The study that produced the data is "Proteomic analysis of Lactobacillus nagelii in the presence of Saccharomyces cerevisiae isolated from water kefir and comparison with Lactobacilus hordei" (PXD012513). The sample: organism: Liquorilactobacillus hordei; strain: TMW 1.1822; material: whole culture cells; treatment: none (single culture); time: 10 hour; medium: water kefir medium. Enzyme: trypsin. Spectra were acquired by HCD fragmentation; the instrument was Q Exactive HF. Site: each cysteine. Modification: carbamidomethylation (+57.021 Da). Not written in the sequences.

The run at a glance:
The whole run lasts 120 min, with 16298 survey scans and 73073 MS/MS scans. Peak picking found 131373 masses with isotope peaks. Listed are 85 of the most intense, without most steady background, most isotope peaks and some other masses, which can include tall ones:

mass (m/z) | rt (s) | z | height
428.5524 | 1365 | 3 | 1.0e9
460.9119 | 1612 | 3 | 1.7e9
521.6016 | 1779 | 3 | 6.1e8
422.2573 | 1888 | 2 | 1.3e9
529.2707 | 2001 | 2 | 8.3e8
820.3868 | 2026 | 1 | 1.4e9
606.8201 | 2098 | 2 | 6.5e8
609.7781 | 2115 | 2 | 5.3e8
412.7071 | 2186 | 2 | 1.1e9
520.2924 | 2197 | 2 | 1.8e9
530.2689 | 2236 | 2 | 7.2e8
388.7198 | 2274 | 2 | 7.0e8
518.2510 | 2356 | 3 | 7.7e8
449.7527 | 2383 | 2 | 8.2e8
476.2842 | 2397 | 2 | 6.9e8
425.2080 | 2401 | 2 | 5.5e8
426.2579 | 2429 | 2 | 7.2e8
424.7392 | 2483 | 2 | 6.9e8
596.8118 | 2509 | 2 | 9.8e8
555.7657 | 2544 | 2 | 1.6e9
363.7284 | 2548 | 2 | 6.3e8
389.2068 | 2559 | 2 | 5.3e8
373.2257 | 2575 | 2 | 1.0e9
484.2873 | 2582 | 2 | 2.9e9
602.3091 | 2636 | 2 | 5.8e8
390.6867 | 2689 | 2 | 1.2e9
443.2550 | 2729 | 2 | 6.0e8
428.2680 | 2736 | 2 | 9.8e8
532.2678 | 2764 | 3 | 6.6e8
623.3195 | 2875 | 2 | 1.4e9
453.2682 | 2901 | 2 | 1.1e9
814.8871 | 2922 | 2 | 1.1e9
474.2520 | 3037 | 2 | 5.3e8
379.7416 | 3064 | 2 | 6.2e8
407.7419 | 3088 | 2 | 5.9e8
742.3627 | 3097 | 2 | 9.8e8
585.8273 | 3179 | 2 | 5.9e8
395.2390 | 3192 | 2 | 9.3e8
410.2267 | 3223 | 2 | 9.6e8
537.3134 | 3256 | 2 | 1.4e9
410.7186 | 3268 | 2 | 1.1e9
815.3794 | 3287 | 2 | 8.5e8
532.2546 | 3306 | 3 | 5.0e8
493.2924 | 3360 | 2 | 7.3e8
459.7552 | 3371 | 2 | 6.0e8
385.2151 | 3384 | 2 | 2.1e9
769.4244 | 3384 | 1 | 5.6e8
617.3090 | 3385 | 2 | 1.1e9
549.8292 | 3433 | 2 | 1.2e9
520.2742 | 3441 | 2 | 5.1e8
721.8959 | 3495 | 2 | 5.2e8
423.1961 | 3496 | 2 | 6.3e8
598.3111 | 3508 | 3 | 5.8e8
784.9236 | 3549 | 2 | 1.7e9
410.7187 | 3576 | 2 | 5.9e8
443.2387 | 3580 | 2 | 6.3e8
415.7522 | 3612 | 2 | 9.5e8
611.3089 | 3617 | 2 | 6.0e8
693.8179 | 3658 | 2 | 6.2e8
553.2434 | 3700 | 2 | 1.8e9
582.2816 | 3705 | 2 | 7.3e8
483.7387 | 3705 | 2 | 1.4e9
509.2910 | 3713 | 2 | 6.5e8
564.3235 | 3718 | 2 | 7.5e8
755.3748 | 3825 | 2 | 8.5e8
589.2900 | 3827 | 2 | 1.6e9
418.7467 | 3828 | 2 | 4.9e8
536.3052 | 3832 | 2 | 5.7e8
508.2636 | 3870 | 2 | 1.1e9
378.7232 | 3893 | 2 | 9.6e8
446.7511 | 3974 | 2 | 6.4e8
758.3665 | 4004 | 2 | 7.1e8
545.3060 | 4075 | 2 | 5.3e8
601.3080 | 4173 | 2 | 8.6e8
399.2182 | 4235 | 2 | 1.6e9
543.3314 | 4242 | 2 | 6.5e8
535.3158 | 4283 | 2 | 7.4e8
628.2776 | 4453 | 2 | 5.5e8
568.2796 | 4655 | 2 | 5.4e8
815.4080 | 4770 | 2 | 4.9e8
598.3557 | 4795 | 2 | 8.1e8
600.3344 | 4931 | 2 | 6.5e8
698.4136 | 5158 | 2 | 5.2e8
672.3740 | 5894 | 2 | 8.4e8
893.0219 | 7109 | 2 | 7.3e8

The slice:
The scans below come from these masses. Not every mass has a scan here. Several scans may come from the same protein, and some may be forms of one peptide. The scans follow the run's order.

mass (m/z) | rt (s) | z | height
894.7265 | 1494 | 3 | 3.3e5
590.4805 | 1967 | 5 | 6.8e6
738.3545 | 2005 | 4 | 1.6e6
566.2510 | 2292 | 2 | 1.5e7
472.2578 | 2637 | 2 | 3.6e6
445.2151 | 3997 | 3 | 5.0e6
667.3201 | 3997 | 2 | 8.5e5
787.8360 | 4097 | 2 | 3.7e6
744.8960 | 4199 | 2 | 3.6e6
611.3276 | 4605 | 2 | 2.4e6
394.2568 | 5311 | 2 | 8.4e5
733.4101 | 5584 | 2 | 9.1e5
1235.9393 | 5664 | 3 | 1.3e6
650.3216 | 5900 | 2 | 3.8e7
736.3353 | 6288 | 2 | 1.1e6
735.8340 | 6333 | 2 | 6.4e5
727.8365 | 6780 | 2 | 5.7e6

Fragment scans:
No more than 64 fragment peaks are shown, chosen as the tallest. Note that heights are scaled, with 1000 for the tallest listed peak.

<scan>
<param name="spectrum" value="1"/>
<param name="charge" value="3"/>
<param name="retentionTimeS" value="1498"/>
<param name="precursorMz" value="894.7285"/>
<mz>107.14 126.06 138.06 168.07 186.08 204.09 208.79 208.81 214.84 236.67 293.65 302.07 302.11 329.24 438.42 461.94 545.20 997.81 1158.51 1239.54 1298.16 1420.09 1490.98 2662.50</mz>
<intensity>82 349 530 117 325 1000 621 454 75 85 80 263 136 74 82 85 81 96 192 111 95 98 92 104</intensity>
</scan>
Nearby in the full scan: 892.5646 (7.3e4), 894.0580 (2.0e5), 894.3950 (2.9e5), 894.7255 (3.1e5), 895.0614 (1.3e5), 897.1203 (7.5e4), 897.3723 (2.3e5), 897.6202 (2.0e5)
Plausible peptides: unknown

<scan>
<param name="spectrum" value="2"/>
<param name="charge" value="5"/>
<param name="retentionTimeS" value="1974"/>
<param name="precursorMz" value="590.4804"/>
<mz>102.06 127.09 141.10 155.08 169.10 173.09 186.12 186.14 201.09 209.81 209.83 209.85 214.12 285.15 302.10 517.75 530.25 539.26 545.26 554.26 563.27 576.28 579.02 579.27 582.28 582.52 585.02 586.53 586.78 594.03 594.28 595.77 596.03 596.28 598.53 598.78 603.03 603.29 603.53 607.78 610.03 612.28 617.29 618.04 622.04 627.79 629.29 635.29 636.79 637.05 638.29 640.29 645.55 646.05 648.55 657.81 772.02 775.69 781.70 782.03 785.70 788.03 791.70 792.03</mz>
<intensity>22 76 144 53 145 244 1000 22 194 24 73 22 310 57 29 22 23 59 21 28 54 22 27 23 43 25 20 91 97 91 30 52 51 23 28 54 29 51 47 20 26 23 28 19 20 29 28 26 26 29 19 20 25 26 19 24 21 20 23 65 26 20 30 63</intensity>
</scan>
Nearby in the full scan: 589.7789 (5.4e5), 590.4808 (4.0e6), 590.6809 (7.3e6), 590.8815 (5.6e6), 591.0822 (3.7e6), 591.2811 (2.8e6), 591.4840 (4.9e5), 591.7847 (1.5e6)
Plausible peptides: unknown

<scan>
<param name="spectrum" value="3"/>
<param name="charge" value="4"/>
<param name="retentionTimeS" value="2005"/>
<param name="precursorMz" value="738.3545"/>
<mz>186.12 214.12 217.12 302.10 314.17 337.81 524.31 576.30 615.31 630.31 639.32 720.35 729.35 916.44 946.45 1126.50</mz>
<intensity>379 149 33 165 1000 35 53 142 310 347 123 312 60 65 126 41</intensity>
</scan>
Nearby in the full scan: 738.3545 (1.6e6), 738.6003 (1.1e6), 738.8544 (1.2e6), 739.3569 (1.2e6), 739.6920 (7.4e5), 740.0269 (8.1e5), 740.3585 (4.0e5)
Plausible peptides: none found

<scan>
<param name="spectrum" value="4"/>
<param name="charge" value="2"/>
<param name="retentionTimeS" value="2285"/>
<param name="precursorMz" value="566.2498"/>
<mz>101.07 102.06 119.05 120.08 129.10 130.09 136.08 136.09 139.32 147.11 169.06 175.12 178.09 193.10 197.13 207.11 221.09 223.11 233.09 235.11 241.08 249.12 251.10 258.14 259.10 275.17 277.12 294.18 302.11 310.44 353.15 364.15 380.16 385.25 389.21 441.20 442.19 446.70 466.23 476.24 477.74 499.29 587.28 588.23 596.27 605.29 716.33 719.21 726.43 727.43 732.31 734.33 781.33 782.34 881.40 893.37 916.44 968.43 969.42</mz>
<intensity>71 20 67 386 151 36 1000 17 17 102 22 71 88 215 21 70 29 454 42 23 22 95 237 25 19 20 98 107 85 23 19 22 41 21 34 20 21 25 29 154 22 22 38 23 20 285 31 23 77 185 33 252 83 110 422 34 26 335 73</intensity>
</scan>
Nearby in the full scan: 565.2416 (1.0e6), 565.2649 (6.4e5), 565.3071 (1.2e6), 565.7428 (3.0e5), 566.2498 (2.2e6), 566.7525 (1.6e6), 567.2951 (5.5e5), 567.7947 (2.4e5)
Plausible peptides:
  YSFEESNQK (prob. 0.99)
From: Glycine--tRNA ligase alpha subunit (glyQ, A0A3Q8C9P1, Liquorilactobacillus hordei)
Annotated peaks: imm Y at 136.08, a2 at 223.11, y7 at 881.40, imm F at 120.08, y8 at 968.43, y5 at 605.29, y6 at 734.33, b2 at 251.10, y4 at 476.24, y1-H2O at 129.10, y1 at 147.11, internal FE at 277.12, internal FE-CO at 249.12, imm Q at 101.07, internal SF-CO at 207.11, b2-H2O at 233.09, b3-H2O at 380.16, y5-H2O at 587.28, y1-NH3 at 130.09, y3 at 389.21, y6-H2O at 716.33, y2-NH3 at 258.14, internal SF at 235.11, y7 2+ at 441.20, imm E at 102.06, y2 at 275.17

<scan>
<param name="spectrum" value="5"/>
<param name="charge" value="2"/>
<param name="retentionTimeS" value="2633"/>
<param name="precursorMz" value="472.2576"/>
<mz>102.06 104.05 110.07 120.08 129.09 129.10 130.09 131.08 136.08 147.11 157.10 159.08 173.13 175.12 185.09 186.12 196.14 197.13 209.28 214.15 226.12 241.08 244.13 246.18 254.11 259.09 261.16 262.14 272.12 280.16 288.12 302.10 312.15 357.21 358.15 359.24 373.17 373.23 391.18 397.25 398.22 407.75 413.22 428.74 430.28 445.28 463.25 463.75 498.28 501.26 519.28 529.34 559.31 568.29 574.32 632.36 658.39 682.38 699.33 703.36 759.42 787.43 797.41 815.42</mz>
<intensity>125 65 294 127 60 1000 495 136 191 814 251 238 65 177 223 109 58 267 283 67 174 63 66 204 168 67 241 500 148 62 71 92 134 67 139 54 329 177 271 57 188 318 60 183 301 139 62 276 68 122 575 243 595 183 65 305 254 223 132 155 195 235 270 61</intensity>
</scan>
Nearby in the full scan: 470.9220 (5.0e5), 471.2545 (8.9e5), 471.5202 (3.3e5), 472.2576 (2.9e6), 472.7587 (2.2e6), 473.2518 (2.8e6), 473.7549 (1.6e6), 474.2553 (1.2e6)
Plausible peptides:
  (pyro)-QSLLKEDK (prob. 0.99)
From: Glycine--tRNA ligase alpha subunit (glyQ, A0A3Q8C9P1, Liquorilactobacillus hordei)
Annotated peaks: y1-H2O at 129.10, y1 at 147.11, y4 at 519.28, y2 at 262.14, y1-NH3 at 130.09, y3-H2O at 373.17, y5 at 632.36, prec-NH3 2+ at 463.75, y3 at 391.18, b7 at 797.41, b6 at 682.38, y6 2+ at 373.23, b3 at 312.15, imm E at 102.06, y4-H2O at 501.26, y2-H2O at 244.13, prec-H2O 2+ at 463.25
Looks chimeric with: SAEEVAALR/2 at m/z 473.25, with b2 at 159.08, y1 at 175.12, b3 at 288.12, y3 at 359.24, y4 at 430.28, y5 at 529.34, y6 at 658.39, y7 at 787.43

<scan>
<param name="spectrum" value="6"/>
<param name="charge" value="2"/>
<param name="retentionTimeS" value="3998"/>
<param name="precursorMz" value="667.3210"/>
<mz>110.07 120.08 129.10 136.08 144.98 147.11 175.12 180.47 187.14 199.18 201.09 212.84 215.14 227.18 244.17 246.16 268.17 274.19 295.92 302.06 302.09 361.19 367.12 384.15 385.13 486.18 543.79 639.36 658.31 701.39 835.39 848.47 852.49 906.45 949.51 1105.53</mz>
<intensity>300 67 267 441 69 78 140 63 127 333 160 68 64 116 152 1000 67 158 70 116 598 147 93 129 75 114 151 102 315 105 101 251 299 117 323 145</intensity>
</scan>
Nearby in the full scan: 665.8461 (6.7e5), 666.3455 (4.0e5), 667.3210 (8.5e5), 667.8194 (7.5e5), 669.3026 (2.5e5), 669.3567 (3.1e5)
Plausible peptides:
  CSHTFNLLDAR (prob. 0.99)
From: Glycine--tRNA ligase alpha subunit (glyQ, A0A3Q8C9P1, Liquorilactobacillus hordei)
Annotated peaks: y2 at 246.16, internal LL-CO at 199.18, y8 at 949.51, prec-H2O 2+ at 658.31, imm H at 110.07, y7 at 848.47, y9 2+ at 543.79, y1 at 175.12, internal LL at 227.18, b4 at 486.18, y6 at 701.39, b3-H2O at 367.12, b3 at 385.13, imm F at 120.08

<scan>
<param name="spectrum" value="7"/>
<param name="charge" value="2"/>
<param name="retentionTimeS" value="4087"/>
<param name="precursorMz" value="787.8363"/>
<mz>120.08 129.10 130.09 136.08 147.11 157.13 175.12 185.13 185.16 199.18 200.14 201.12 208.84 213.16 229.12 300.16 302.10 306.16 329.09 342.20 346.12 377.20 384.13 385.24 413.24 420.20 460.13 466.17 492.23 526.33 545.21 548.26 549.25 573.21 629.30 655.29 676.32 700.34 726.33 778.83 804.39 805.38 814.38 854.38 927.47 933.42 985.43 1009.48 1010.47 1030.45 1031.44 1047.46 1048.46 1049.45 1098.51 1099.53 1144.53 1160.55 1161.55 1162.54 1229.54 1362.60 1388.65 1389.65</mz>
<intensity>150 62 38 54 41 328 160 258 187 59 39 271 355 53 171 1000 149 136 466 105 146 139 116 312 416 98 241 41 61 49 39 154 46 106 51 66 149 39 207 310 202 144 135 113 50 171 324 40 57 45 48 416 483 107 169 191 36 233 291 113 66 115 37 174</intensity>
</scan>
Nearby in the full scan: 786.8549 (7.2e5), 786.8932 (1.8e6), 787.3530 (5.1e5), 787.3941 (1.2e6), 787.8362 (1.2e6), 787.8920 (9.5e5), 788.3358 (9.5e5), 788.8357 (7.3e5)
Plausible peptides:
  QGCMLMQAYDTEK (prob. 0.99)
From: Glycine--tRNA ligase alpha subunit (glyQ, A0A3Q8C9P1, Liquorilactobacillus hordei)
Annotated peaks: b3-NH3 at 329.09, y8 at 985.43, prec-H2O 2+ at 778.83, b4-NH3 at 460.13, y6 at 726.33, y9 M+1 at 1099.53, y9 at 1098.51, b3 at 346.12, y3 at 377.20, y7 at 854.38, b5-NH3 at 573.21, y5 at 655.29, y1-H2O at 129.10, y4 at 492.23, imm Y at 136.08, y1 at 147.11, y1-NH3 at 130.09

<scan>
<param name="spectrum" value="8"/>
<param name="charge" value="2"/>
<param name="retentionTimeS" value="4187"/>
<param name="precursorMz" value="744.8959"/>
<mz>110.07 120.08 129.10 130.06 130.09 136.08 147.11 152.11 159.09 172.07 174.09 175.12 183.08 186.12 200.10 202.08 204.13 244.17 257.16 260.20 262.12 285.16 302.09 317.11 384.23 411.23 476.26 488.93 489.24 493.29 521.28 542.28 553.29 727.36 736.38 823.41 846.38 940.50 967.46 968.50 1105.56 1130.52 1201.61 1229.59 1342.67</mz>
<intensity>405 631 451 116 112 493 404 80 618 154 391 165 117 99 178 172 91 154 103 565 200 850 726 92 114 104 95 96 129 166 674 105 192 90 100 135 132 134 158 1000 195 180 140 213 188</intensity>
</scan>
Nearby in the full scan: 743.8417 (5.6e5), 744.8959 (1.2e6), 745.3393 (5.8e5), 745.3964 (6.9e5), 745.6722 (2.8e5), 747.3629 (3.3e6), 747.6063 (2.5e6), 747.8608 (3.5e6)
Plausible peptides:
  NGLVHPAYDYVLK (prob. 0.99)
From: Glycine--tRNA ligase alpha subunit (glyQ, A0A3Q8C9P1, Liquorilactobacillus hordei)
Annotated peaks: y8 at 968.50, b3 at 285.16, b5 at 521.28, y2 at 260.20, imm Y at 136.08, y1-H2O at 129.10, imm H at 110.07, y1 at 147.11, b11 at 1229.59, y9 at 1105.56, y9 2+ at 553.29, b12 at 1342.67, b10 at 1130.52, a5 at 493.29, b9 at 967.46, b2 at 172.07, b4 at 384.23, y1-NH3 at 130.09, a3 at 257.16, prec-NH3 2+ at 736.38

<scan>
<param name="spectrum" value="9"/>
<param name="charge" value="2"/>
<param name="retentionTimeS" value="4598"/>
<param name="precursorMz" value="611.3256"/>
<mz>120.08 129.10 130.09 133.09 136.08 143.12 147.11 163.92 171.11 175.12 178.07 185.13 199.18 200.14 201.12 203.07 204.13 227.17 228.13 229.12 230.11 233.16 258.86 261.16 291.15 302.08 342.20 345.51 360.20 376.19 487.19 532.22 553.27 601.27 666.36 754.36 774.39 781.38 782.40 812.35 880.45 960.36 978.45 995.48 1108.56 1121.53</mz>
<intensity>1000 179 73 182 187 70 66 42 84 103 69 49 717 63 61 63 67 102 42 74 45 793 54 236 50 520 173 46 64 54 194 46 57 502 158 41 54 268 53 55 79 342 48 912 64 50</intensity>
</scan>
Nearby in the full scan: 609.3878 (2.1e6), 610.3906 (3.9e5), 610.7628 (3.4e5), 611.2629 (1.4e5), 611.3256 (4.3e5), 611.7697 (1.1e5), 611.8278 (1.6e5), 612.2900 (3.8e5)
Plausible peptides:
  IIDVDITNYR (prob. 0.99)
From: tRNA (guanine-N(1)-)-methyltransferase (trmD, A0A3Q8C9Y5, Liquorilactobacillus hordei)
Annotated peaks: y8 at 995.48, a2 at 199.18, y6 at 781.38, imm Y at 136.08, b3 at 342.20, y5 at 666.36, y1 at 175.12, b2 at 227.17, y7 at 880.45, y9 at 1108.56, y4 at 553.27, y8-NH3 at 978.45

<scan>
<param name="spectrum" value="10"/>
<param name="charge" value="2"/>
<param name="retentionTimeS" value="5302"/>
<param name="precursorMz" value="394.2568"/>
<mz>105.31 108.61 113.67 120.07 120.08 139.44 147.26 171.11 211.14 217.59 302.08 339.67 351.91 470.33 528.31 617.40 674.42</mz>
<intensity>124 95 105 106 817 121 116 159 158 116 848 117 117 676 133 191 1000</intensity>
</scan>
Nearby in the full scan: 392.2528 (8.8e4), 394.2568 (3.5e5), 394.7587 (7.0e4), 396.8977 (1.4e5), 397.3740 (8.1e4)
Plausible peptides:
  LGFPLIK (prob. 0.80)
  LGFPLLK (prob. 0.20)
From: Glycine--tRNA ligase alpha subunit (glyQ, A0A3Q8C9P1, Liquorilactobacillus hordei)
Annotated peaks (top candidate): y6 at 674.42, imm F at 120.08, y4 at 470.33, y5 at 617.40, b2 at 171.11, internal PL at 211.14, b5 at 528.31

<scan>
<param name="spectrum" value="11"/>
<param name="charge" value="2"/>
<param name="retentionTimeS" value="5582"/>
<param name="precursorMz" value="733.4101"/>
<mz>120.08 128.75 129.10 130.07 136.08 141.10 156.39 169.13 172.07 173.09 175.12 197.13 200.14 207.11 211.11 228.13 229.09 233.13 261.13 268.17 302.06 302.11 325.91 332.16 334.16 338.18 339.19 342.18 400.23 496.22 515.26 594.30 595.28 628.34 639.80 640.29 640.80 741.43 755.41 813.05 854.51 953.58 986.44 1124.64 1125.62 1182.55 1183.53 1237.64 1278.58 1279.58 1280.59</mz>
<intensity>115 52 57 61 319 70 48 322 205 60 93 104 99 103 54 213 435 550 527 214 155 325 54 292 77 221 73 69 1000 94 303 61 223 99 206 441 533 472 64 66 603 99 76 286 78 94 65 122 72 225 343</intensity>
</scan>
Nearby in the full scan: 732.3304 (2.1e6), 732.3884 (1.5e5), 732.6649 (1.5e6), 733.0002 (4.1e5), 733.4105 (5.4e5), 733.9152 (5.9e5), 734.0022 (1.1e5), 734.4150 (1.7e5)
Plausible peptides:
  NGGLGNVILLDPAGR (prob. 0.99)
From: tRNA (guanine-N(1)-)-methyltransferase (trmD, A0A3Q8C9Y5, Liquorilactobacillus hordei)
Annotated peaks: y4 at 400.23, y8 at 854.51, y7 at 741.43, b3 at 229.09, y5 at 515.26, y11 at 1124.64, b7-NH3 at 595.28, internal GGL at 228.13, b2 at 172.07, y6 at 628.34, y9 at 953.58, b6-NH3 at 496.22, y1 at 175.12, b4 at 342.18, b7-H2O at 594.30

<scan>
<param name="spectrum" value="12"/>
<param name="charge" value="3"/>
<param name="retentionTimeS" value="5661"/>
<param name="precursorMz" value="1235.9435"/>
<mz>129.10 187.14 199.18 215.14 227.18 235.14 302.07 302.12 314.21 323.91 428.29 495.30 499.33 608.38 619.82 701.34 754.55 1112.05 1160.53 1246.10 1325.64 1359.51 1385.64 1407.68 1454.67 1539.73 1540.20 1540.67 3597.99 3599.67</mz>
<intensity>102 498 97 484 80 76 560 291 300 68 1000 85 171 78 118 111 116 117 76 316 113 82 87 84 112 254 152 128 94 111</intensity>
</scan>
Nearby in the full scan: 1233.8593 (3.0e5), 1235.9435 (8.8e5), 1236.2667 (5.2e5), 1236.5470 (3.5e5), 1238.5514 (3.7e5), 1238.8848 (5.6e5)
Plausible peptides:
  LLQGTLGNEESAPGDSFSSGLLEYPQYTRPASYR isolated at M+2 (prob. 0.55)
  LLQGTLGN(deam)EESAPGDSFSSGLLEYPQYTRPASYR isolated at M+1 (prob. 0.05)
  anything else (prob. 0.40)
From: tRNA (guanine-N(1)-)-methyltransferase (trmD, A0A3Q8C9Y5, Liquorilactobacillus hordei), if the peptide is right
Annotated peaks (top candidate): y22 2+ at 1246.10, y28 2+ at 1539.73, y10 2+ at 619.82, y11 2+ at 701.34, a2 at 199.18, b5-H2O at 495.30, b2 at 227.18, b6-H2O at 608.38, y20-NH3 2+ at 1160.53

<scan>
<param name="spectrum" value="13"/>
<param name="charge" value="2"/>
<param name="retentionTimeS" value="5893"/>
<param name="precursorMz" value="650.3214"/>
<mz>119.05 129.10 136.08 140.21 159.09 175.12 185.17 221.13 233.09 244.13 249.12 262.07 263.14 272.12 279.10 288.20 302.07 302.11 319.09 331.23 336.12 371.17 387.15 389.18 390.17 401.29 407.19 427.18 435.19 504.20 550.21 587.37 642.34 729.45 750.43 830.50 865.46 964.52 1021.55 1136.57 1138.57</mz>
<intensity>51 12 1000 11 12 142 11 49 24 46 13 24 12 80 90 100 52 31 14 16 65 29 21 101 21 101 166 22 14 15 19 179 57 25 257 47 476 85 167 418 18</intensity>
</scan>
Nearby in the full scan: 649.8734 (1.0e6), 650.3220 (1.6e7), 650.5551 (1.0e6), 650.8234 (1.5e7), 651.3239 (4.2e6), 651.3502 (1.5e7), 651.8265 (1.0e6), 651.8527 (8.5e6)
Plausible peptides: no peptide assigned

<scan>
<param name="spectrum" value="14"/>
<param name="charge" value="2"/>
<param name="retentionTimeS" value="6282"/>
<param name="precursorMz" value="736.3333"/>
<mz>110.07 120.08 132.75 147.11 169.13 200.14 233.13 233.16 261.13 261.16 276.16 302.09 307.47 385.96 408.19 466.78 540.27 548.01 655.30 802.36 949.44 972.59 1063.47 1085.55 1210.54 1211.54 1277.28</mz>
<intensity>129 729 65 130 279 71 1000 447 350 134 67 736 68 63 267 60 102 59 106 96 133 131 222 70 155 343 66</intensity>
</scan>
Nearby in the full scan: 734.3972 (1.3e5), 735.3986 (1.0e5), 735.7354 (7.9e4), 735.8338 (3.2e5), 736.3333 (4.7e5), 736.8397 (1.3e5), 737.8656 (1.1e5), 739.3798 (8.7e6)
Plausible peptides:
  M(ox)LFNFFDTYEK isolated at M+1 (prob. 0.99)
From: Glycine--tRNA ligase alpha subunit (glyQ, A0A3Q8C9P1, Liquorilactobacillus hordei)
Annotated peaks: a2 at 233.13, imm F at 120.08, internal LF-CO at 233.16, b2 at 261.13, y9 M+1 at 1211.54, b3 at 408.19, y8 at 1063.47, y9 at 1210.54, internal LF at 261.16, y1 at 147.11, y5 at 655.30, y4 at 540.27, y6 at 802.36, y2 at 276.16

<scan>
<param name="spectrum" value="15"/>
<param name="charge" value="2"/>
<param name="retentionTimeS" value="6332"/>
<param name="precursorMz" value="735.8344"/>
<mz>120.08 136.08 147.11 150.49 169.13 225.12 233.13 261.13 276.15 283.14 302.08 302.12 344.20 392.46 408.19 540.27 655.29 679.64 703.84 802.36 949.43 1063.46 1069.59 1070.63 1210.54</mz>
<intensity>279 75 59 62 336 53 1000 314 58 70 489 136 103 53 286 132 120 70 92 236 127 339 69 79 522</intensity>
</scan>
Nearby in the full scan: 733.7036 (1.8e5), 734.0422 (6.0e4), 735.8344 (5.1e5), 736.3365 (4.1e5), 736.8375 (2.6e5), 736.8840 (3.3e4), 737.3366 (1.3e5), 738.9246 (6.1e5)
Plausible peptides:
  M(ox)LFNFFDTYEK (prob. 0.99)
From: Glycine--tRNA ligase alpha subunit (glyQ, A0A3Q8C9P1, Liquorilactobacillus hordei)
Annotated peaks: a2 at 233.13, y9 at 1210.54, y8 at 1063.46, b2 at 261.13, b3 at 408.19, imm F at 120.08, y6 at 802.36, y4 at 540.27, y7 at 949.43, y5 at 655.29, b3-CH4SO at 344.20, prec-CH4SO 2+ at 703.84, imm Y at 136.08, y1 at 147.11, y2 at 276.15

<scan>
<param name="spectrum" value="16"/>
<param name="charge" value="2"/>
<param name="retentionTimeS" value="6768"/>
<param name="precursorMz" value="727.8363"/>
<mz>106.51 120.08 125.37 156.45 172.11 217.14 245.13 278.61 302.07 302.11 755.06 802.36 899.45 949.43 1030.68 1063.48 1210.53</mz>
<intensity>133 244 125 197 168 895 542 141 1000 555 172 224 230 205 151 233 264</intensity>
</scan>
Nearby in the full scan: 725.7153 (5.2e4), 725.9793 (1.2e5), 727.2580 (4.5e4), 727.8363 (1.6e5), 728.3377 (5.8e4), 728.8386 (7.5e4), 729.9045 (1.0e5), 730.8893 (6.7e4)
Compared with scan 15, this peptide measures about 16.00 Da lighter. Recurring here: scan 15's y6, y7, y8 and y9. Moved by the same mass: scan 15's b2 to 245.13.
Plausible peptides:
  MLFNFFDTYEK (prob. 0.90)
From: Glycine--tRNA ligase alpha subunit (glyQ, A0A3Q8C9P1, Liquorilactobacillus hordei)
Annotated peaks: a2 at 217.14, b2 at 245.13, y9 at 1210.53, imm F at 120.08, y8 at 1063.48, y6 at 802.36, y7 at 949.43

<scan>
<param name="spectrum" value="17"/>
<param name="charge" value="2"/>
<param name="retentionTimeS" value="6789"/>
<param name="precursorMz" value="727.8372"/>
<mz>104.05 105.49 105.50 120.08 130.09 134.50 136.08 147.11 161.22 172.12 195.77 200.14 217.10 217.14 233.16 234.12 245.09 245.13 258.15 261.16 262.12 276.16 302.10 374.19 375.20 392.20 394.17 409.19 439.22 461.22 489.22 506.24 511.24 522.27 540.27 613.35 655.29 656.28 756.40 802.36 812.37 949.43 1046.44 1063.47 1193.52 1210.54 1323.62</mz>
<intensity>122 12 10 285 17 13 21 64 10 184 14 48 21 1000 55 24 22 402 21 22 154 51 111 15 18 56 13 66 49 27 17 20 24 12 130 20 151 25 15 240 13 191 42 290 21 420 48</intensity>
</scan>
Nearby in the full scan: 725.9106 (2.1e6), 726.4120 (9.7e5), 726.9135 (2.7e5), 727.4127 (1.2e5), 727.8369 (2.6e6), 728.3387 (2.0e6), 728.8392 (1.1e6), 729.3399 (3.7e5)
The same precursor as scan 16 and at about the same time. Shared peaks include that scan's b2, y6, y7, y8 and y9.
Plausible peptides:
  MLFNFFDTYEK (prob. 0.99)
From: Glycine--tRNA ligase alpha subunit (glyQ, A0A3Q8C9P1, Liquorilactobacillus hordei)
Annotated peaks: a2 at 217.14, y9 at 1210.54, b2 at 245.13, y8 at 1063.47, imm F at 120.08, y6 at 802.36, y7 at 949.43, internal FN at 262.12, y5 at 655.29, y4 at 540.27, imm M at 104.05, internal FNF at 409.19, y1 at 147.11, b3 at 392.20, internal LF-CO at 233.16, y2 at 276.16, y3 at 439.22, y10 at 1323.62, y8-NH3 at 1046.44, internal FN-CO at 234.12, internal LF at 261.16, imm Y at 136.08, y2-H2O at 258.15, y9-NH3 at 1193.52, b4 at 506.24, internal LFN at 375.20, b4-NH3 at 489.22, y1-NH3 at 130.09, b3-H2O at 374.19, internal LFNF at 522.27

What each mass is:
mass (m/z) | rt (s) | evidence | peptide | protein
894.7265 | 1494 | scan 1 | unknown | -
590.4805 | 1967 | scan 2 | unknown | -
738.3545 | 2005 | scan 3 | unknown | -
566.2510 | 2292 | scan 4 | YSFEESNQK | glyQ
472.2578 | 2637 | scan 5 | (pyro)-QSLLKEDK | glyQ
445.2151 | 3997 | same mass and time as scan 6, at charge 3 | CSHTFNLLDAR | glyQ
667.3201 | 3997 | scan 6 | CSHTFNLLDAR | glyQ
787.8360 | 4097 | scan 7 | QGCMLMQAYDTEK | glyQ
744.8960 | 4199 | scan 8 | NGLVHPAYDYVLK | glyQ
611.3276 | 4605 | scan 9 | IIDVDITNYR | trmD
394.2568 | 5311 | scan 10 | LGFPLIK (I or L uncertain) | glyQ
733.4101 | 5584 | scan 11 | NGGLGNVILLDPAGR | trmD
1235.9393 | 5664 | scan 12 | LLQGTLGNEESAPGDSFSSGLLEYPQYTRPASYR isolated at M+2 (uncertain) | trmD, if the peptide is right
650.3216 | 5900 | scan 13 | unknown | -
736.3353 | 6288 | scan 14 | M(ox)LFNFFDTYEK isolated at M+1 | glyQ
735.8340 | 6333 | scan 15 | M(ox)LFNFFDTYEK | glyQ
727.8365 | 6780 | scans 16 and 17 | MLFNFFDTYEK | glyQ

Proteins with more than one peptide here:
- Scans 4, 5, 6, 7, 8, 10, 14, 15, 16 and 17: 7 peptides of Glycine--tRNA ligase alpha subunit (glyQ, A0A3Q8C9P1, Liquorilactobacillus hordei). These scans cover residues 21-33, 203-222, 230-253, 286-292 and 298-305 of its 305 residues.
- Scans 9 and 11: 2 peptides of tRNA (guanine-N(1)-)-methyltransferase (trmD, A0A3Q8C9Y5, Liquorilactobacillus hordei). These scans cover residues 30-39 and 78-92 of its 245 residues. Scan 12 may belong here too.